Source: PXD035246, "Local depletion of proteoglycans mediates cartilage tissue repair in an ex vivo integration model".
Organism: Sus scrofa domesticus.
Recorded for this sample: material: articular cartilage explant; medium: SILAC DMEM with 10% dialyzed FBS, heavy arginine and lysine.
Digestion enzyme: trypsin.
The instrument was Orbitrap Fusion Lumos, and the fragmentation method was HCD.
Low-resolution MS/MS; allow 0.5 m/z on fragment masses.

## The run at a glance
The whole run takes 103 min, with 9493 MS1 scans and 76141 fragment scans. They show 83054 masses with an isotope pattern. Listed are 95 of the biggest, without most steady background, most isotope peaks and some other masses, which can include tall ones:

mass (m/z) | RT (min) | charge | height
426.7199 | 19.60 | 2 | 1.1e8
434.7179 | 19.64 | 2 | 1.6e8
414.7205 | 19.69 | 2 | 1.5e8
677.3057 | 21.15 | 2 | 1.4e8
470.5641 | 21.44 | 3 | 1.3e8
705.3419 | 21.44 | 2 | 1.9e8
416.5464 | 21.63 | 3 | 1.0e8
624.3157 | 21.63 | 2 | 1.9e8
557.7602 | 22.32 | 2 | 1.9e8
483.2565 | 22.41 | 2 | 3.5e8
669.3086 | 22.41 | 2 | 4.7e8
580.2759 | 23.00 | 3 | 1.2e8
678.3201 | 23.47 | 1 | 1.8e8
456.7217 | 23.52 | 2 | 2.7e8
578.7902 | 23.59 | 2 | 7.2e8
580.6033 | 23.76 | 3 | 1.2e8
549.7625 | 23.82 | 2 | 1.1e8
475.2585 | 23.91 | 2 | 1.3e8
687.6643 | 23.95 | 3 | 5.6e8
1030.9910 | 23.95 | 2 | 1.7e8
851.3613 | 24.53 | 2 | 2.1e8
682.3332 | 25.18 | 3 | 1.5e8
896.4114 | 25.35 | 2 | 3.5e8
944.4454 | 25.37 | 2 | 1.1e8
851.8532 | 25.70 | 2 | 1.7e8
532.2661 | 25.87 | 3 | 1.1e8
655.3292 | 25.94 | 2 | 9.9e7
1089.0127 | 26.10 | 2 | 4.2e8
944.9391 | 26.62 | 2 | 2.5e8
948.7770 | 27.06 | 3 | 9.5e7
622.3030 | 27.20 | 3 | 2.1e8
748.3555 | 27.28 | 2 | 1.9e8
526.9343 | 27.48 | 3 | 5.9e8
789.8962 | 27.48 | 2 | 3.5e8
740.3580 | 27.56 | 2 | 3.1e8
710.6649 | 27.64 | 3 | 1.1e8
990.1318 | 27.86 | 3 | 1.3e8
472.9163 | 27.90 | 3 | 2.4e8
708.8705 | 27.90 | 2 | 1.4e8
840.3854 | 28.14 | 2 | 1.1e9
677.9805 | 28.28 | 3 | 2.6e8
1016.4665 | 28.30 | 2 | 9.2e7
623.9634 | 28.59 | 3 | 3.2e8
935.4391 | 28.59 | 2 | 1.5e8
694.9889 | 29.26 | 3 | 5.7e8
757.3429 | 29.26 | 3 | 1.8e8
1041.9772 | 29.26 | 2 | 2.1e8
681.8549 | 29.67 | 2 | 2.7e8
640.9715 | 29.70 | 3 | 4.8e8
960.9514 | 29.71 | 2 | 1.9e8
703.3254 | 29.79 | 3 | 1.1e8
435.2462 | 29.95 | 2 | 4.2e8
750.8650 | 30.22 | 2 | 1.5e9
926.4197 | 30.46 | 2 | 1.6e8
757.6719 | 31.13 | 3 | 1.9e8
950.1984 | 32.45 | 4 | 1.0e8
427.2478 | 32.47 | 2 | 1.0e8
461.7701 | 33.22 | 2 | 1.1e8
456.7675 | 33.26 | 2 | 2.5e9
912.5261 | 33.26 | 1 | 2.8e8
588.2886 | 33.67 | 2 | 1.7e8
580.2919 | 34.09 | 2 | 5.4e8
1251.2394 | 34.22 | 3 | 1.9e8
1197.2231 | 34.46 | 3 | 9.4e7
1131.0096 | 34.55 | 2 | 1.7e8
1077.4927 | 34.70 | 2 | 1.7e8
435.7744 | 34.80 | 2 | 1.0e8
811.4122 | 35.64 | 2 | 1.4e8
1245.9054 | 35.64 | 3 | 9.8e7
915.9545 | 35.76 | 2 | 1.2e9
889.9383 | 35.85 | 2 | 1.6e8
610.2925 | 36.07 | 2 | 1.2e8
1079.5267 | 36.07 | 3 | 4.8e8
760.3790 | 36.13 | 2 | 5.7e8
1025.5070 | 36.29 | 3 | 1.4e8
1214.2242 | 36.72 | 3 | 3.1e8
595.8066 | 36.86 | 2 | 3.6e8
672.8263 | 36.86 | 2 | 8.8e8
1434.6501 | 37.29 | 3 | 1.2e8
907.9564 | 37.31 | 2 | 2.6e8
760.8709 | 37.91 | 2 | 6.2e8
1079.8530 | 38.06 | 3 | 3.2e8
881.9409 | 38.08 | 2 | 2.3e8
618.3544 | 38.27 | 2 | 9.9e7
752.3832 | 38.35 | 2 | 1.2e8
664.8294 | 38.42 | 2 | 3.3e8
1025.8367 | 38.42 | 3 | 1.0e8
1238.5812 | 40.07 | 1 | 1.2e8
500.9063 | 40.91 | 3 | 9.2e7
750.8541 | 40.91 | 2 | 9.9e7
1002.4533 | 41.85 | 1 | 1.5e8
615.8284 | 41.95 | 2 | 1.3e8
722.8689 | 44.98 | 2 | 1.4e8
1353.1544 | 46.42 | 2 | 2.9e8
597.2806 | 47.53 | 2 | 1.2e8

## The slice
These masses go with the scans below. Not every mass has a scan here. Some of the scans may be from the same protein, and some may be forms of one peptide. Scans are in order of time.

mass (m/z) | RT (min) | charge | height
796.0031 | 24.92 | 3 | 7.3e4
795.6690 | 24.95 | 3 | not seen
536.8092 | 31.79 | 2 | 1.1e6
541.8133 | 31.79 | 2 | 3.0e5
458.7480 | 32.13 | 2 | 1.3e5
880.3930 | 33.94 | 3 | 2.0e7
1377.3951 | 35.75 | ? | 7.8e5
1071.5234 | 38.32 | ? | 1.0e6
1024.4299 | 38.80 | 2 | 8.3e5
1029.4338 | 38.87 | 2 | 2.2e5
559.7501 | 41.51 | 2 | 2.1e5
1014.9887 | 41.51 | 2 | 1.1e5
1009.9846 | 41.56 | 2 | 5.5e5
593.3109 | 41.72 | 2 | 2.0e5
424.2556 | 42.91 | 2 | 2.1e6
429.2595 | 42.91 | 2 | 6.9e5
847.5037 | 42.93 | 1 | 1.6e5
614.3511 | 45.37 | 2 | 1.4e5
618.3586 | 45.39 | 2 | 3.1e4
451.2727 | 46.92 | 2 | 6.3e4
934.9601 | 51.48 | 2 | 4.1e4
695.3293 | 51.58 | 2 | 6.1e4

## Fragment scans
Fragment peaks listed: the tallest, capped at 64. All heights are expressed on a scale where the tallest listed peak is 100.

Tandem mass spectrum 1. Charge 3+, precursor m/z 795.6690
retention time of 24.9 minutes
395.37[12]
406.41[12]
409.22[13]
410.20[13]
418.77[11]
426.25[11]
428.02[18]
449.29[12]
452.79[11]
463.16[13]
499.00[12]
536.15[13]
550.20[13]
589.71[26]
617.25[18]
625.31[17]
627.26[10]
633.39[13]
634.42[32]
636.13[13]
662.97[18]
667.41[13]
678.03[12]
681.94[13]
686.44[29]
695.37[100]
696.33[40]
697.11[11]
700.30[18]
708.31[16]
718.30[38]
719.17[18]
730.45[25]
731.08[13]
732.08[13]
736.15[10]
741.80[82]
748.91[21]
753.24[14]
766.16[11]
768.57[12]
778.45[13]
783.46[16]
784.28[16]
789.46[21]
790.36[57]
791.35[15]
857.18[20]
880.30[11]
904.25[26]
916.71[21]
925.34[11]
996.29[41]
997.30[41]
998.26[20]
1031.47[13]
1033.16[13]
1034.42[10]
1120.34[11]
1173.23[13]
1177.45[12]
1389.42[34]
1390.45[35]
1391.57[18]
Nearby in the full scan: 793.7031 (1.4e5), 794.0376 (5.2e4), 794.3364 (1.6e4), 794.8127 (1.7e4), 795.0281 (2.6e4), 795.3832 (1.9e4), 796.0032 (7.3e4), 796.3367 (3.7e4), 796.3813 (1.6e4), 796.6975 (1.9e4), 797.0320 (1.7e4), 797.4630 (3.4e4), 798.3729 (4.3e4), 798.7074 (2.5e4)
Interpreted peaks: 409.22 is y3, 452.79 is y8(2+), 463.16 is y4-17 or b8(2+), 617.25 is y5, 633.39 is b12(2+), 695.37 is y13(2+), 736.15 is b6-17, 741.80 is b14(2+), 753.24 is b6, 766.16 is y15(2+), 904.25 is y8, 925.34 is b8, 996.29 is b9, 1120.34 is y10, 1177.45 is y11, 1389.42 is y13, 1390.45 is y13 iso1
Putative peptide: C[Carbamidomethyl]QHQAQTAAPDGSEN[Deamidated]GDHAFSR, probability 95%

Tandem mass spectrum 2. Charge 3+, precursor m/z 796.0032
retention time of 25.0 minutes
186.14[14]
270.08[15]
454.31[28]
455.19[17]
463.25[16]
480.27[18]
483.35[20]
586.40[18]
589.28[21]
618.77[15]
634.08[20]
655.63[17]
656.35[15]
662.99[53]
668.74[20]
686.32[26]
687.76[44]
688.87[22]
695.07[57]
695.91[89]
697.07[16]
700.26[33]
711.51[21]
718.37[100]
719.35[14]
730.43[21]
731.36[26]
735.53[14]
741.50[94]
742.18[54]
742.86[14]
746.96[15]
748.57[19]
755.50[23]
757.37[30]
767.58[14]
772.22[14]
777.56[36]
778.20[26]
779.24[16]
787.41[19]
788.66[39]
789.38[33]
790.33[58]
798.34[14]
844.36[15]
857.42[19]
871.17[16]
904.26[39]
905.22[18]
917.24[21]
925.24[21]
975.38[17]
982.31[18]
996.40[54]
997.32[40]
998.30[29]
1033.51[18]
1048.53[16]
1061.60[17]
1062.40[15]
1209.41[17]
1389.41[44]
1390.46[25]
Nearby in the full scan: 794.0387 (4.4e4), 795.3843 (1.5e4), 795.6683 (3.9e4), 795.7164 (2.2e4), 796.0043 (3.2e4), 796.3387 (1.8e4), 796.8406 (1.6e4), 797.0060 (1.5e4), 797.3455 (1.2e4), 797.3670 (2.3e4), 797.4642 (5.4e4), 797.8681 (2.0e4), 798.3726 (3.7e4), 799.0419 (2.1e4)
Interpreted peaks: nothing assigned
Putative peptide: unknown

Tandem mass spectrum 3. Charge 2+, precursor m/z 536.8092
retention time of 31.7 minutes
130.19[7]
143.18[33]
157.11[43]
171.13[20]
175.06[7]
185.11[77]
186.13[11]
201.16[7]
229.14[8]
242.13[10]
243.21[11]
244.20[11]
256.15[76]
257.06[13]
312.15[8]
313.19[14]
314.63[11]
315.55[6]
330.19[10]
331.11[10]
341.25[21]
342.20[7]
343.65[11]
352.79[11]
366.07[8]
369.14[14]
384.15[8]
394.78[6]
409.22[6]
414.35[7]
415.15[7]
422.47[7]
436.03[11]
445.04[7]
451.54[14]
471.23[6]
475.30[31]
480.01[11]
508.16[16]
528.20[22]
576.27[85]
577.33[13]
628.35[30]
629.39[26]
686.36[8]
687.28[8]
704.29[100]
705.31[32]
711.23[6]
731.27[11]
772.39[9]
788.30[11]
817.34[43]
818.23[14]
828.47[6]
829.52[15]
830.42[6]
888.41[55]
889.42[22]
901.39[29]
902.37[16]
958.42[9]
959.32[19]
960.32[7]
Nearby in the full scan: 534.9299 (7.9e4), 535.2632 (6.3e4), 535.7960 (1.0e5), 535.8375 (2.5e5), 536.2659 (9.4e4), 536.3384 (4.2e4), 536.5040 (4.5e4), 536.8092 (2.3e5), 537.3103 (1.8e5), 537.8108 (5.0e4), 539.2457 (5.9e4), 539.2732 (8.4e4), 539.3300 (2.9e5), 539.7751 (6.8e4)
Interpreted peaks: 157.11 is a2, 175.06 is y1, 185.11 is b2, 256.15 is b3, 341.25 is a4, 352.79 is y6(2+), 369.14 is b4, 409.22 is y7(2+), 471.23 is y9-18(2+), 475.30 is y4, 576.27 is y5, 577.33 is y5 iso1, 687.28 is y6-17, 704.29 is y6, 705.31 is y6 iso1, 817.34 is y7, 818.23 is y7 iso1, 888.41 is y8, 889.42 is y8 iso1, 959.32 is y9, 960.32 is y9 iso1
Putative peptide: LAALQTSVNR, probability 99%

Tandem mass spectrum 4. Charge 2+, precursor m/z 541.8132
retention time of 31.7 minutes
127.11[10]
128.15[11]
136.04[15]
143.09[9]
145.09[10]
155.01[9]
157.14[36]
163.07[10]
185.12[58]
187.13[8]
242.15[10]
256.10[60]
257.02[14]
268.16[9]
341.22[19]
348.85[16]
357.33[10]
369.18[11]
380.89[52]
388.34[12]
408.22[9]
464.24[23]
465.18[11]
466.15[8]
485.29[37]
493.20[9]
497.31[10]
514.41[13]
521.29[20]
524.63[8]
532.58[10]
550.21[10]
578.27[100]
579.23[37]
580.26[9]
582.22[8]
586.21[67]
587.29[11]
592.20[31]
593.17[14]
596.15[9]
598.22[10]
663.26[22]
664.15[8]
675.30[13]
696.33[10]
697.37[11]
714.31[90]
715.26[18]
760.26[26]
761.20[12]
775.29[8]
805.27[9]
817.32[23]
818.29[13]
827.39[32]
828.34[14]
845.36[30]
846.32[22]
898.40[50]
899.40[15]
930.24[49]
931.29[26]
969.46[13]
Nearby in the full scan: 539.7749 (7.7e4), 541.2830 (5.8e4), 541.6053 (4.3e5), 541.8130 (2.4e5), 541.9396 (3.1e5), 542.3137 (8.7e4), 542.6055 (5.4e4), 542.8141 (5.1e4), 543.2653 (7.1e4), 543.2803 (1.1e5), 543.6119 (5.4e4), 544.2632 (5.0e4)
Compared with scan 3, this peptide measures about 10.01 Da heavier. Recurring here: scan 3's b3 and b4. Shifted by that mass: scan 3's y4 to 485.29, y5 to 586.21, y6 to 714.31, y7 to 827.39, y8 to 898.40.
Interpreted peaks: 157.14 is a2, 185.12 is y1 or b2, 256.10 is b3, 341.22 is a4, 369.18 is b4, 485.29 is y4, 497.31 is b5, 586.21 is y5, 587.29 is y5 iso1, 598.22 is b6, 696.33 is y6-18, 714.31 is y6, 715.26 is y6 iso1, 827.39 is y7, 828.34 is y7 iso1, 898.40 is y8, 899.40 is y8 iso1, 969.46 is y9
Putative peptide: LAALQTSVNR[Label:13C(6)15N(4)], probability 99%

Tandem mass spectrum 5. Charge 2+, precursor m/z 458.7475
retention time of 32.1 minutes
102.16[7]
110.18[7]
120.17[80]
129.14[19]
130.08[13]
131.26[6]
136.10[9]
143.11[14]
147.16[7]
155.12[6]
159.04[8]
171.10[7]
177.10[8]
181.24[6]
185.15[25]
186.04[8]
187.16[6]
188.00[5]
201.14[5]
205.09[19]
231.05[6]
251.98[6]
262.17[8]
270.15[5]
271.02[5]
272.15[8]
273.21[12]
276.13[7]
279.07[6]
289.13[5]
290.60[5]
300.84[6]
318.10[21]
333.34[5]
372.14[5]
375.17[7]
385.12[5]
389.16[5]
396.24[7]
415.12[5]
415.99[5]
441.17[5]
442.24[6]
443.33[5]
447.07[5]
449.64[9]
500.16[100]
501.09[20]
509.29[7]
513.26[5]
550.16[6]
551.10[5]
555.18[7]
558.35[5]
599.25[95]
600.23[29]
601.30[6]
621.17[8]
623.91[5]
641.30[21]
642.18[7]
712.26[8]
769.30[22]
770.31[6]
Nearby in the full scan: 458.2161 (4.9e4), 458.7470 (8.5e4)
Interpreted peaks: 177.10 is a2, 185.15 is y1, 205.09 is b2, 272.15 is y2, 318.10 is b3, 449.64 is precursor-18(2+), 500.16 is y5, 501.09 is y5 iso1, 513.26 is b6-18, 599.25 is y6, 600.23 is y6 iso1, 712.26 is y7, 769.30 is y8, 770.31 is y8 iso1
Putative peptide: FGIVGGNSR[Label:13C(6)15N(4)], probability 99%

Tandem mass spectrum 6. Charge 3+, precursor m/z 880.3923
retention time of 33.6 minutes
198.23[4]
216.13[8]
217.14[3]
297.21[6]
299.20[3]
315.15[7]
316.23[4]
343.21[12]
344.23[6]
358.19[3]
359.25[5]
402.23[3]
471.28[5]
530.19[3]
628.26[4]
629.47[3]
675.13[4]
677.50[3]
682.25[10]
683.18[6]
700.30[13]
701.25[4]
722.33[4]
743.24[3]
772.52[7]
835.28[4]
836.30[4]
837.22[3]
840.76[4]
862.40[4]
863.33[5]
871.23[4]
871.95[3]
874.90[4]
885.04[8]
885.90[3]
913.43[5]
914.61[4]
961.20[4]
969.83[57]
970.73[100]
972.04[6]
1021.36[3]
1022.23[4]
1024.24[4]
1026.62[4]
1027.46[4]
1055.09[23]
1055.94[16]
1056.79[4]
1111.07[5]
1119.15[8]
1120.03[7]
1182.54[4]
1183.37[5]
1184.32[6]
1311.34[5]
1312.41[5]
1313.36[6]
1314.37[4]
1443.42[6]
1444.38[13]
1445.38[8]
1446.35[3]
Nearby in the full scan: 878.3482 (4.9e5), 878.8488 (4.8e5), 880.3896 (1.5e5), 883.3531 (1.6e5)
Interpreted peaks: nothing assigned
Putative peptide: unidentified

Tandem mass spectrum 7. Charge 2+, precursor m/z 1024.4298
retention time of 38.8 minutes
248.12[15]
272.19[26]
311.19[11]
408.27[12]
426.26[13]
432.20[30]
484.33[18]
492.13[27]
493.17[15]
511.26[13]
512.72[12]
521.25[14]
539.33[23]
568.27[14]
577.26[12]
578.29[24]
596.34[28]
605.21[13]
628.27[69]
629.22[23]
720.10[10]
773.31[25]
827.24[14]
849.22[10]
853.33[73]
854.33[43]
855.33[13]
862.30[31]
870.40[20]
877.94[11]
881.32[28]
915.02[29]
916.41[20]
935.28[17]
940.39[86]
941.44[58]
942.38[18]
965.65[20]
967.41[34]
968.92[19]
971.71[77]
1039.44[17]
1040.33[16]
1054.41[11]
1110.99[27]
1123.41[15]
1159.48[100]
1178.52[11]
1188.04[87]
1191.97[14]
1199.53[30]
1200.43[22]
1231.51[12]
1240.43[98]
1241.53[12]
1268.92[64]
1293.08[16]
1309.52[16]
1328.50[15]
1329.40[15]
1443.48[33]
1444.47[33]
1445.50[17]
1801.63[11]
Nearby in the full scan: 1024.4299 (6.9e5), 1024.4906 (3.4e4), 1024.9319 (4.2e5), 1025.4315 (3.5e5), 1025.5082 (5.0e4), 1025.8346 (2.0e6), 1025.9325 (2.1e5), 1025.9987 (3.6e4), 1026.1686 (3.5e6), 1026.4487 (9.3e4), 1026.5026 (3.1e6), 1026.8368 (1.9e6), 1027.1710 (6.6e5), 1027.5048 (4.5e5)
Interpreted peaks: 248.12 is b2, 272.19 is y2, 432.20 is y3, 492.13 is b4, 511.26 is y9-18(2+), 577.26 is a5, 605.21 is b5, 628.27 is y5, 629.22 is y5 iso1, 720.10 is b6, 849.22 is b7, 853.33 is y7, 854.33 is y7 iso1, 940.39 is y8, 941.44 is y8 iso1, 1039.44 is y9, 1199.53 is y10, 1200.43 is y10 iso1, 1328.50 is y11, 1329.40 is y11 iso1, 1443.48 is y12, 1444.47 is y12 iso1
Putative peptide: SC[Carbamidomethyl]EDIDEC[Carbamidomethyl]VSPQPVC[Carbamidomethyl]PR, probability 99%

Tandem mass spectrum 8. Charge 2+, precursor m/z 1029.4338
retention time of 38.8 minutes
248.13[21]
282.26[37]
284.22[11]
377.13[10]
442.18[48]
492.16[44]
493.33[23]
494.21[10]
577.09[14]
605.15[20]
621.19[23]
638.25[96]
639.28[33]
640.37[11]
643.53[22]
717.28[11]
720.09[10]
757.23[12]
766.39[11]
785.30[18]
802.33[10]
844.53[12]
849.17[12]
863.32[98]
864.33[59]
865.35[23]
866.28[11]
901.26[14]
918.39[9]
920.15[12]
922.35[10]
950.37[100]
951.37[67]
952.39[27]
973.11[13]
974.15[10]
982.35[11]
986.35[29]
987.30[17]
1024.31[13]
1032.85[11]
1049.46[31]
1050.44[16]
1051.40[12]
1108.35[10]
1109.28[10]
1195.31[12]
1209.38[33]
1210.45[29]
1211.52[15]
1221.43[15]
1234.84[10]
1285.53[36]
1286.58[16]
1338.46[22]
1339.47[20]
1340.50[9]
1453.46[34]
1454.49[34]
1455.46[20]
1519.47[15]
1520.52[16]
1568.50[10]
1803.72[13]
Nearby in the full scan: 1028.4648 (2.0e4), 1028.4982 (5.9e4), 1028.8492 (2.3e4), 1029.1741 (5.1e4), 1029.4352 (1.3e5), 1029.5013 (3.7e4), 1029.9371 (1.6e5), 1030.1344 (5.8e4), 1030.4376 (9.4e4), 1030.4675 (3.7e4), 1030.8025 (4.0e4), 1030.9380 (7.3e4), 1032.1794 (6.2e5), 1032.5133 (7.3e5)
Against scan 7, this peptide measures about 10.01 Da heavier. Shared peaks include that scan's b2, b4, b5, b6 and b7. Shifted by that mass: that scan's y2 to 282.26, y3 to 442.18, y5 to 638.25, y7 to 863.32, y8 to 950.37.
Interpreted peaks: 248.13 is b2, 282.26 is y2, 377.13 is b3, 442.18 is y3, 492.16 is b4, 577.09 is a5, 605.15 is b5, 621.19 is y5-17, 638.25 is y5, 639.28 is y5 iso1, 720.09 is b6, 766.39 is y6, 849.17 is b7, 863.32 is y7, 864.33 is y7 iso1, 950.37 is y8, 951.37 is y8 iso1, 1049.46 is y9, 1050.44 is y9 iso1, 1108.35 is b9, 1195.31 is b10, 1209.38 is y10, 1210.45 is y10 iso1, 1338.46 is y11, 1339.47 is y11 iso1, 1453.46 is y12, 1454.49 is y12 iso1
Putative peptide: SC[Carbamidomethyl]EDIDEC[Carbamidomethyl]VSPQPVC[Carbamidomethyl]PR[Label:13C(6)15N(4)], probability 99%

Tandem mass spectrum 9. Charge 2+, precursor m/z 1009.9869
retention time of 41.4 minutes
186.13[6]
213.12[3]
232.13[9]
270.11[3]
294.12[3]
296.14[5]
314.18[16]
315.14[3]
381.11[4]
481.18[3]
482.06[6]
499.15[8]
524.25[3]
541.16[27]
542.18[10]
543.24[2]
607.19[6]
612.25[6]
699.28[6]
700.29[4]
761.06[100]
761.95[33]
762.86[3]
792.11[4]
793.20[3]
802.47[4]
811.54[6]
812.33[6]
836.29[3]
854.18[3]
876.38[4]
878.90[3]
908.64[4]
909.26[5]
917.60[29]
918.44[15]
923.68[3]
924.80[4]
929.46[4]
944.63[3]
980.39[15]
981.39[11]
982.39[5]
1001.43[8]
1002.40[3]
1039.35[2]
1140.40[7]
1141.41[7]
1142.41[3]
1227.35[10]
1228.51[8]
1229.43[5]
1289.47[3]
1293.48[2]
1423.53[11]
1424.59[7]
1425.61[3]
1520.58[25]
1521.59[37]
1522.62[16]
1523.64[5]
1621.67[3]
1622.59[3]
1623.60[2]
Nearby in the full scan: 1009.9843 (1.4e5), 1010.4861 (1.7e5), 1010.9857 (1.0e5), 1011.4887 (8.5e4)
Interpreted peaks: 186.13 is b2, 232.13 is y2, 381.11 is b4-17, 481.18 is b5-18, 482.06 is b5-17, 499.15 is b5, 541.16 is y5, 542.18 is y5 iso1, 612.25 is y6, 699.28 is y7, 700.29 is y7 iso1, 761.06 is y15(2+), 811.54 is y16(2+), 812.33 is y8, 917.60 is y18(2+), 980.39 is y10, 981.39 is y10 iso1, 1039.35 is b10, 1140.40 is y11, 1227.35 is y12, 1228.51 is y12 iso1, 1423.53 is y14, 1424.59 is y14 iso1, 1520.58 is y15, 1621.67 is y16, 1622.59 is y16 iso1
Putative peptide: ANPDTPPVSC[Carbamidomethyl]PALSAPPDGR, probability 99%

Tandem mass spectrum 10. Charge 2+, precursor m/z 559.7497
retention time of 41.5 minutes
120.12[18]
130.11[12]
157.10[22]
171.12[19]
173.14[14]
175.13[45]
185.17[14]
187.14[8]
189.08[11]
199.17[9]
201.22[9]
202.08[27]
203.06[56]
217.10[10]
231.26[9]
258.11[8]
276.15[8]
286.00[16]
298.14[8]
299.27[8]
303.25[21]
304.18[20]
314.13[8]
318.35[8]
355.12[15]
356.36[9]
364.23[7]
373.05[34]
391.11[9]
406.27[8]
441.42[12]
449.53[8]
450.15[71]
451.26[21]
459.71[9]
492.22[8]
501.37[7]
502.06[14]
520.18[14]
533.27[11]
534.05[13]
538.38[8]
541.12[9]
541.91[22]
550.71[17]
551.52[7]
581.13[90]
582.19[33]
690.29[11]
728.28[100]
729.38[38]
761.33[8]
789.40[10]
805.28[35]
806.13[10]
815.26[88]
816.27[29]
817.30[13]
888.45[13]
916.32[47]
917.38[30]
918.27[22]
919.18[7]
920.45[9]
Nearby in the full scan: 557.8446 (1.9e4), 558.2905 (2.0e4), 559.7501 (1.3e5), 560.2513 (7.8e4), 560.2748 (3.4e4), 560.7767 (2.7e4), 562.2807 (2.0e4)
Interpreted peaks: 120.12 is imm. F, 157.10 is y1-18, 175.13 is y1, 203.06 is b2, 276.15 is a3, 286.00 is b3-18 or y2-17, 303.25 is y2, 373.05 is b4-18, 391.11 is b4, 450.15 is y3, 451.26 is y3 iso1, 520.18 is b5-18, 550.71 is precursor-18(2+), 581.13 is y4, 582.19 is y4 iso1, 728.28 is y5, 729.38 is y5 iso1, 815.26 is y6, 916.32 is y7, 917.38 is y7 iso1
Putative peptide: SDTSFMFQR, probability 99%

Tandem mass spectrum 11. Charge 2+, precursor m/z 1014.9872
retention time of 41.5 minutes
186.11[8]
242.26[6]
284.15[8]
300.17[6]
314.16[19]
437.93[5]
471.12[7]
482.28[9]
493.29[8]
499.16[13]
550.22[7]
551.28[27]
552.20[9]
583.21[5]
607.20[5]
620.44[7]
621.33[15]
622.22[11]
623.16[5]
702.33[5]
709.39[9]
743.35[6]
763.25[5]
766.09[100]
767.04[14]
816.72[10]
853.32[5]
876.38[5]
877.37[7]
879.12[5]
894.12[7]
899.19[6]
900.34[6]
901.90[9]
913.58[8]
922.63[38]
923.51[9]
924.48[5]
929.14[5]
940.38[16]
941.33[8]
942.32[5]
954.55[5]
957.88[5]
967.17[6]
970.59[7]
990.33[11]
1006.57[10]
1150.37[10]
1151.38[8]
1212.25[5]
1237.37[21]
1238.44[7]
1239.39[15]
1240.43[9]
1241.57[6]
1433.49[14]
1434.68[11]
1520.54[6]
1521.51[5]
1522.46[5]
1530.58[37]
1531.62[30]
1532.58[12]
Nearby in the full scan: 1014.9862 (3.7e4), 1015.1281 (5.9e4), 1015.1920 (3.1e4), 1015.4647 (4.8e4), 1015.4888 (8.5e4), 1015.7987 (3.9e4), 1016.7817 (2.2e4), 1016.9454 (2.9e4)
Against scan 9, the neutral mass is about 10.00 Da heavier. The peaks in common include that scan's b2 and b5. Moved by the same mass: scan 9's y5 to 551.28, y7 to 709.39, y10 to 990.33, y11 to 1150.37, y12 to 1237.37.
Interpreted peaks: 186.11 is b2, 471.12 is a5, 499.16 is b5, 551.28 is y5, 552.20 is y5 iso1, 709.39 is y7, 766.09 is y15(2+), 816.72 is y16(2+), 876.38 is y9-17, 879.12 is b9, 913.58 is y18-18(2+), 922.63 is y18(2+), 990.33 is y10, 1150.37 is y11, 1151.38 is y11 iso1, 1237.37 is y12, 1238.44 is y12 iso1, 1433.49 is y14, 1434.68 is y14 iso1, 1530.58 is y15, 1531.62 is y15 iso1
Putative peptide: ANPDTPPVSC[Carbamidomethyl]PALSAPPDGR[Label:13C(6)15N(4)], probability 99%

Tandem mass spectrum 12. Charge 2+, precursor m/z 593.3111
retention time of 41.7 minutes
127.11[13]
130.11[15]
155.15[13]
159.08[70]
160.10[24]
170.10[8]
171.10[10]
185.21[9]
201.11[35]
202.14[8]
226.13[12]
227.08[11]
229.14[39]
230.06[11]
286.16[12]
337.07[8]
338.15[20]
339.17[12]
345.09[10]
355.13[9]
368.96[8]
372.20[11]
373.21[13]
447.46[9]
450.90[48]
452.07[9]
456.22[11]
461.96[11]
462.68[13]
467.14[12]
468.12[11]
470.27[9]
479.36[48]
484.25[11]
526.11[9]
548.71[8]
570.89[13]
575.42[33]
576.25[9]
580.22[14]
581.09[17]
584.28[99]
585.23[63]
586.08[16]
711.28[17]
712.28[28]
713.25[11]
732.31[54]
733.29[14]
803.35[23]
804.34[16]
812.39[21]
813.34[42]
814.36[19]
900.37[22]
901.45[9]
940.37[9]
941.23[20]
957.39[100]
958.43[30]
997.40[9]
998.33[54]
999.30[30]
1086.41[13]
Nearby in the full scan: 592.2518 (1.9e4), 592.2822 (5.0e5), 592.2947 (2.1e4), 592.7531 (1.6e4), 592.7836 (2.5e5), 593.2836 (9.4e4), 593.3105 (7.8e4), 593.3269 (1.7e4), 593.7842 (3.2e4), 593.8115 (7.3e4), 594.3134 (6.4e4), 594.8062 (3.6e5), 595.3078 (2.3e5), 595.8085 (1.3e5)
Interpreted peaks: 201.11 is a2, 229.14 is b2, 286.16 is b3, 355.13 is a4, 450.90 is y8(2+), 467.14 is y4-17, 479.36 is y9(2+), 484.25 is y4, 584.28 is precursor-18(2+), 585.23 is y5, 586.08 is y5 iso1, 732.31 is y6, 733.29 is y6 iso1, 803.35 is y7, 900.37 is y8, 901.45 is y8 iso1, 940.37 is y9-17, 957.39 is y9, 958.43 is y9 iso1, 1086.41 is y10
Putative peptide: VEGPAFTDAIR[Label:13C(6)15N(4)], probability 99%

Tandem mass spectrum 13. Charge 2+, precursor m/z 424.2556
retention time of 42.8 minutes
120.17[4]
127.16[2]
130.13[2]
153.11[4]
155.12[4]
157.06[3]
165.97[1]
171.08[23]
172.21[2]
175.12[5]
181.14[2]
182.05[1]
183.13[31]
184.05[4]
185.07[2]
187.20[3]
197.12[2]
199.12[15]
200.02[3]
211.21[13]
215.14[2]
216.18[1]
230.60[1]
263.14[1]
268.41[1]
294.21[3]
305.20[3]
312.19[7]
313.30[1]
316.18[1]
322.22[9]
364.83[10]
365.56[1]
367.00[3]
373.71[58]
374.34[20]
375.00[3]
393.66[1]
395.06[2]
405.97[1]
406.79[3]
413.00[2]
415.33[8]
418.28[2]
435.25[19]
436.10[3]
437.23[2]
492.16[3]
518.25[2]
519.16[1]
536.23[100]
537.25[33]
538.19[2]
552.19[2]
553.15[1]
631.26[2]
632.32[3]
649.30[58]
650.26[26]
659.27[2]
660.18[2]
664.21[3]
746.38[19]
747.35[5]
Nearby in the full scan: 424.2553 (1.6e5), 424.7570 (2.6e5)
Interpreted peaks: 120.17 is imm. F, 157.06 is y1-18, 171.08 is a2, 175.12 is y1, 181.14 is b2-18, 199.12 is b2, 294.21 is b3-18, 305.20 is y2-17, 312.19 is b3, 322.22 is y2, 364.83 is y6-18(2+), 373.71 is y6(2+), 415.33 is precursor-18(2+), 418.28 is y3-17, 435.25 is y3, 436.10 is y3 iso1, 536.23 is y4, 537.25 is y4 iso1, 632.32 is y5-17, 649.30 is y5, 650.26 is y5 iso1, 746.38 is y6, 747.35 is y6 iso1
Putative peptide: TPITLFR, probability 99%

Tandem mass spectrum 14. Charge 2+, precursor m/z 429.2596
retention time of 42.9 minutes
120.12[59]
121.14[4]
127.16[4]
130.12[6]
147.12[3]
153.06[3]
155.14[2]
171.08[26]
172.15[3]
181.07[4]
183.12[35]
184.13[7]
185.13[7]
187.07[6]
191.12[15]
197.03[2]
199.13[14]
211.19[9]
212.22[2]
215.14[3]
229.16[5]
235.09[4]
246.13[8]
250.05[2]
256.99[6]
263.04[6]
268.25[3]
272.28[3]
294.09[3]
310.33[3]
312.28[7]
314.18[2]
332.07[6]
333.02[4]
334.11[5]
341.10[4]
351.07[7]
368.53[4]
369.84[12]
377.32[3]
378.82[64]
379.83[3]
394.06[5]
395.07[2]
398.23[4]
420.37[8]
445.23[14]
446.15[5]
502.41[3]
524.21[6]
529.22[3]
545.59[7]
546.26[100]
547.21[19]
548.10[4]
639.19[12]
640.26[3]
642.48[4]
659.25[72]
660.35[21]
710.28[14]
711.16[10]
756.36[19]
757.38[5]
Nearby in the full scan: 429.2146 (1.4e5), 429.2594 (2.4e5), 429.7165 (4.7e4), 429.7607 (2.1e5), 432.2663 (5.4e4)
Relative to scan 13, the neutral mass is about 10.01 Da heavier. The peaks in common include that scan's b2 and b3. Moved by the same mass: scan 13's y1 to 185.13, y2 to 332.07, y3 to 445.23, y4 to 546.26, y5 to 659.25.
Interpreted peaks: 120.12 is imm. F, 171.08 is a2, 181.07 is b2-18, 185.13 is y1, 199.13 is b2, 294.09 is b3-18, 312.28 is b3, 314.18 is y2-18, 332.07 is y2, 369.84 is y6-18(2+), 378.82 is y6(2+), 445.23 is y3, 446.15 is y3 iso1, 529.22 is y4-17, 546.26 is y4, 547.21 is y4 iso1, 659.25 is y5, 660.35 is y5 iso1, 756.36 is y6, 757.38 is y6 iso1
Putative peptide: TPITLFR[Label:13C(6)15N(4)], probability 99%

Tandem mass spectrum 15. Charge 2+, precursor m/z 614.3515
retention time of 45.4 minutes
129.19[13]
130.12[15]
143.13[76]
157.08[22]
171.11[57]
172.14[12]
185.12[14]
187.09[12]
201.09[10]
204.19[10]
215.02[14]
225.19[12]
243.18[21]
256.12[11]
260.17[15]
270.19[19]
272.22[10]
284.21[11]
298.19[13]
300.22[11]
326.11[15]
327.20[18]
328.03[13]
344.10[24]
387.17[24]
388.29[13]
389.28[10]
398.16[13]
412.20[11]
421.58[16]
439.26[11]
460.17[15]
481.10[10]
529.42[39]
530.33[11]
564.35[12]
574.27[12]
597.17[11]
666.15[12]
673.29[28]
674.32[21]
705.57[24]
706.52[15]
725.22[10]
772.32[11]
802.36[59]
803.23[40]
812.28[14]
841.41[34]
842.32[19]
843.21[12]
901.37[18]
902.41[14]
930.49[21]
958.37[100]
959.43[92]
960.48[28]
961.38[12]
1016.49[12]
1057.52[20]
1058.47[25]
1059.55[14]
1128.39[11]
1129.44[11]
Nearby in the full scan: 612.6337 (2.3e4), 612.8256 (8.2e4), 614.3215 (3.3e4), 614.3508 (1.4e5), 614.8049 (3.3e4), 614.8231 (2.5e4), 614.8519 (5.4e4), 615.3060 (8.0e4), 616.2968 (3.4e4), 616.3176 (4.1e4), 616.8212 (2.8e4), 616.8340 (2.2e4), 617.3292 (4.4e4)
Interpreted peaks: 130.12 is y1-17, 143.13 is a2, 171.11 is b2, 243.18 is y2-17, 260.17 is y2, 270.19 is b3, 327.20 is b4, 398.16 is a5, 460.17 is y4, 529.42 is y10(2+), 673.29 is y6, 802.36 is y7, 901.37 is y8, 958.37 is y9, 1057.52 is y10
Putative peptide: GIVGVENVAELK, probability 99%

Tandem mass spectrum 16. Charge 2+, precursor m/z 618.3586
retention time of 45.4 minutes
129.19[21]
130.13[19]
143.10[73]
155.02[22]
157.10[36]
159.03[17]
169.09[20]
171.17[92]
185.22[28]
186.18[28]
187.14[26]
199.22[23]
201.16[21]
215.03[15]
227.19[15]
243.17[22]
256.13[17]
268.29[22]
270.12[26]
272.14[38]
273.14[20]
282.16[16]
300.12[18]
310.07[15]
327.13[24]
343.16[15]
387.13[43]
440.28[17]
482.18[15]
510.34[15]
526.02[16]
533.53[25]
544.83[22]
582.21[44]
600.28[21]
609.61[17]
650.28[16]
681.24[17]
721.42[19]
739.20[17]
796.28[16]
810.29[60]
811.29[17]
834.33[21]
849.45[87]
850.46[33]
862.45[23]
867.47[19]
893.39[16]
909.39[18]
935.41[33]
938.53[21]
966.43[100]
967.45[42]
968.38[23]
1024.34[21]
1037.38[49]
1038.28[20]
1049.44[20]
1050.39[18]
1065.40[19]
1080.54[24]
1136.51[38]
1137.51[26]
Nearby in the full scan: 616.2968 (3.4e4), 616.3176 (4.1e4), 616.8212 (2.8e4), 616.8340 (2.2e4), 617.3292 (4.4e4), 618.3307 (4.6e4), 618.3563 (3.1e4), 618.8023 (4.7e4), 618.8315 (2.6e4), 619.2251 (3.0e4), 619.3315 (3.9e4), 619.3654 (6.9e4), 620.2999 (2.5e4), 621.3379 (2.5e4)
Against scan 15, the neutral mass is about 8.01 Da heavier. The peaks in common include that scan's b2, b3 and b4. Moved by the same mass: that scan's y6 to 681.24, y7 to 810.29, y8 to 909.39, y9 to 966.43, y10 to 1065.40.
Interpreted peaks: 143.10 is a2, 155.02 is y1, 171.17 is b2, 270.12 is b3, 327.13 is b4, 533.53 is y10(2+), 681.24 is y6, 810.29 is y7, 811.29 is y7 iso1, 909.39 is y8, 966.43 is y9, 967.45 is y9 iso1, 1065.40 is y10
Putative peptide: GIVGVENVAELK[Label:13C(6)15N(2)], probability 85%

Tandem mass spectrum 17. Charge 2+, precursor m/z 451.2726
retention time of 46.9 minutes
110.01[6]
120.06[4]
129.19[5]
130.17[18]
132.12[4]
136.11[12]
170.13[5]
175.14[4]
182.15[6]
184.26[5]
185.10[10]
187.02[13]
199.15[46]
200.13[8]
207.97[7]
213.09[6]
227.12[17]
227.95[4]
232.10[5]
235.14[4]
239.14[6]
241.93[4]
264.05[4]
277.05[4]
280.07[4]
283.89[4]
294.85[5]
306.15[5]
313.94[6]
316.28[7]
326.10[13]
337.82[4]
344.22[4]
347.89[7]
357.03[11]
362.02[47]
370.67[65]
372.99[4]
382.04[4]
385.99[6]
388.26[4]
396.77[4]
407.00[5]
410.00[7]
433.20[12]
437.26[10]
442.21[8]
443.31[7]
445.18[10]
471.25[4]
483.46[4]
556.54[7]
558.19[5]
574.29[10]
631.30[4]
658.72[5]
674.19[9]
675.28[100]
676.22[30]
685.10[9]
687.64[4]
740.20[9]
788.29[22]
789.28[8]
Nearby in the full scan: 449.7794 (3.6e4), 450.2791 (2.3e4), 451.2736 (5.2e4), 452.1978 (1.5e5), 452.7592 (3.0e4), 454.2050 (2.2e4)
Interpreted peaks: 120.06 is imm. F, 185.10 is y1, 199.15 is a2, 227.12 is b2, 442.21 is precursor-18(2+), 445.18 is y3, 574.29 is y4, 675.28 is y5, 676.22 is y5 iso1, 788.29 is y6, 789.28 is y6 iso1
Putative peptide: ILTEFLR[Label:13C(6)15N(4)], probability 98%

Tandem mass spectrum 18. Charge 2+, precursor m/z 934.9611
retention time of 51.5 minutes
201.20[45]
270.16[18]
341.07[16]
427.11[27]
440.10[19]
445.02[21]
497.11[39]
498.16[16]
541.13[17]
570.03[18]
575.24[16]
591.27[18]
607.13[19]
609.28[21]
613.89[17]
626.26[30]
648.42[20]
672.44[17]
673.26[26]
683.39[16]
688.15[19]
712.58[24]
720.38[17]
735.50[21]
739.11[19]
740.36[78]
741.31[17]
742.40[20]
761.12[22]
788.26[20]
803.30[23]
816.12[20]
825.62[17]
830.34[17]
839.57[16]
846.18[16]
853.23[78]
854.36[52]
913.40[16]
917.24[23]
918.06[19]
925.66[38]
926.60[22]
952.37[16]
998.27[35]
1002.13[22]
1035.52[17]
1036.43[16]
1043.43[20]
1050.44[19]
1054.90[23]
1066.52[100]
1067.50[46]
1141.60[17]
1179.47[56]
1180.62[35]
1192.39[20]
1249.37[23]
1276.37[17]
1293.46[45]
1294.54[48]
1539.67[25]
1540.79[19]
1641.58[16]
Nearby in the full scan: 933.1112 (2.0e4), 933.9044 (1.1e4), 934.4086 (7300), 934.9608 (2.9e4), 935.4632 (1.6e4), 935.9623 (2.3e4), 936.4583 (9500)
Interpreted peaks: 201.20 is a2, 270.16 is y2, 427.11 is b4-18 or y8(2+), 440.10 is y4, 445.02 is b4, 497.11 is y5, 498.16 is y5 iso1, 626.26 is y6, 673.26 is b6-17, 740.36 is y7, 741.31 is y7 iso1, 803.30 is b7, 853.23 is y8, 854.36 is y8 iso1, 917.24 is b8, 925.66 is precursor-18(2+), 952.37 is y9, 998.27 is b9-18, 1066.52 is y10, 1067.50 is y10 iso1, 1179.47 is y11, 1180.62 is y11 iso1, 1293.46 is y12, 1539.67 is y14, 1540.79 is y14 iso1
Putative peptide: EVTDMNLNVINEGGIDK[Label:13C(6)15N(2)], probability 99%

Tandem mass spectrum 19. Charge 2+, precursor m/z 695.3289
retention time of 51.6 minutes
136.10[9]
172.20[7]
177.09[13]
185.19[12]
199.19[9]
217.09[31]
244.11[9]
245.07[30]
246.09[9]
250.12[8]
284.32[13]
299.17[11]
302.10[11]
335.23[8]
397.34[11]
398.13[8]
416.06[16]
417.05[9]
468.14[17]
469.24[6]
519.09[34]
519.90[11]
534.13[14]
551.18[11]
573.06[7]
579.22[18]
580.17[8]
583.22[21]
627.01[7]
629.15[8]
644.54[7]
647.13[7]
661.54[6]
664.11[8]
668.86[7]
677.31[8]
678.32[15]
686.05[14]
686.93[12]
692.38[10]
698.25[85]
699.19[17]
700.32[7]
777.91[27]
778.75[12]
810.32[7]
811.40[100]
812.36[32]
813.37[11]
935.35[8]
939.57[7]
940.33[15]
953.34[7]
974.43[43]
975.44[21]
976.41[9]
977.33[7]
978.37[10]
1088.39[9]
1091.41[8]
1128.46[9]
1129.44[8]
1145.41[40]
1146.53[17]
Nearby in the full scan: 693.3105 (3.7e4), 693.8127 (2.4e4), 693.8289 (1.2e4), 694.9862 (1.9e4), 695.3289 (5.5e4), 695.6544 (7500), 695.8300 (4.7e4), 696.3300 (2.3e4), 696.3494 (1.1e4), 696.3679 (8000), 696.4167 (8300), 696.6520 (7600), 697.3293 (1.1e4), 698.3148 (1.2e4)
Interpreted peaks: 136.10 is imm. Y, 185.19 is y1, 217.09 is a2, 245.07 is b2, 284.32 is y2, 302.10 is b3, 397.34 is y3, 416.06 is b4, 468.14 is y4, 469.24 is y4 iso1, 551.18 is a5, 579.22 is b5, 580.17 is b5 iso1, 583.22 is y5, 686.05 is precursor-18(2+), 692.38 is b6, 698.25 is y6, 699.19 is y6 iso1, 811.40 is y7, 812.36 is y7 iso1, 974.43 is y8, 975.44 is y8 iso1, 1088.39 is y9 or b10-18, 1128.46 is y10-17, 1145.41 is y10, 1146.53 is y10 iso1
Putative peptide: DEGNYLDDALVR[Label:13C(6)15N(4)], probability 99%

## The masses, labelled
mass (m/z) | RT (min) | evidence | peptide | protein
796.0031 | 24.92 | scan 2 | no label | -
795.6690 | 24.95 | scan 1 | C[Carbamidomethyl]QHQAQTAAPDGSEN[Deamidated]GDHAFSR | Fibulin-7 (A0A481DUG5)
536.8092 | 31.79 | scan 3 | LAALQTSVNR | Fibulin-7 (A0A481DUG5)
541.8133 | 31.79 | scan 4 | LAALQTSVNR[Label:13C(6)15N(4)] | Fibulin-7 (A0A481DUG5)
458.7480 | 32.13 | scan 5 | FGIVGGNSR[Label:13C(6)15N(4)] | Fibulin-7 (A0A481DUG5)
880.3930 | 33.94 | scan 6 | no label | -
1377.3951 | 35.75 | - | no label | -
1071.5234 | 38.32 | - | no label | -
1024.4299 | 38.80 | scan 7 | SC[Carbamidomethyl]EDIDEC[Carbamidomethyl]VSPQPVC[Carbamidomethyl]PR | Fibulin-7 (A0A481DUG5)
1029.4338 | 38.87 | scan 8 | SC[Carbamidomethyl]EDIDEC[Carbamidomethyl]VSPQPVC[Carbamidomethyl]PR[Label:13C(6)15N(4)] | Fibulin-7 (A0A481DUG5)
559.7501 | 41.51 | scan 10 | SDTSFMFQR | ANXA4
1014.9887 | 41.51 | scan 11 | ANPDTPPVSC[Carbamidomethyl]PALSAPPDGR[Label:13C(6)15N(4)] | Fibulin-7 (A0A481DUG5)
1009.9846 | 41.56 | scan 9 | ANPDTPPVSC[Carbamidomethyl]PALSAPPDGR | Fibulin-7 (A0A481DUG5)
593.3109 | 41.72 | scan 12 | VEGPAFTDAIR[Label:13C(6)15N(4)] | FAM129B
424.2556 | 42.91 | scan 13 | TPITLFR | Fibulin-7 (A0A481DUG5)
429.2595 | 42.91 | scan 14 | TPITLFR[Label:13C(6)15N(4)] | Fibulin-7 (A0A481DUG5)
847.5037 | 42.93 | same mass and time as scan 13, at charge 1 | TPITLFR | Fibulin-7 (A0A481DUG5)
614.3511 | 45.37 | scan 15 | GIVGVENVAELK | Alpha-1,4 glucan phosphorylase (A0A4X1SEW9)
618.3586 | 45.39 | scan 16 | GIVGVENVAELK[Label:13C(6)15N(2)] | Alpha-1,4 glucan phosphorylase (A0A4X1SEW9)
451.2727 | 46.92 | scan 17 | ILTEFLR[Label:13C(6)15N(4)] | FAM129B
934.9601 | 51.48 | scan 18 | EVTDMNLNVINEGGIDK[Label:13C(6)15N(2)] | FAM129B
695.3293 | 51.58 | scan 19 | DEGNYLDDALVR[Label:13C(6)15N(4)] | ANXA4

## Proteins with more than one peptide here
- Scans 1, 3, 4, 5, 7, 8, 9, 11, 13 and 14: 6 peptides of Fibulin-7 (A0A481DUG5). These scans cover residues 183-212, 292-313, 388-404, 471-477 and 494-502 of its 560 residues.
- Scans 10 and 19: 2 peptides of Annexin A4 (ANXA4, P08132). These scans cover residues 142-150 and 161-172 of its 319 residues.
- Scans 12, 17 and 18: 3 peptides of Protein Niban 2 (FAM129B, A0A0B8RSY4). These scans cover residues 24-30, 204-214 and 368-384 of its 747 residues.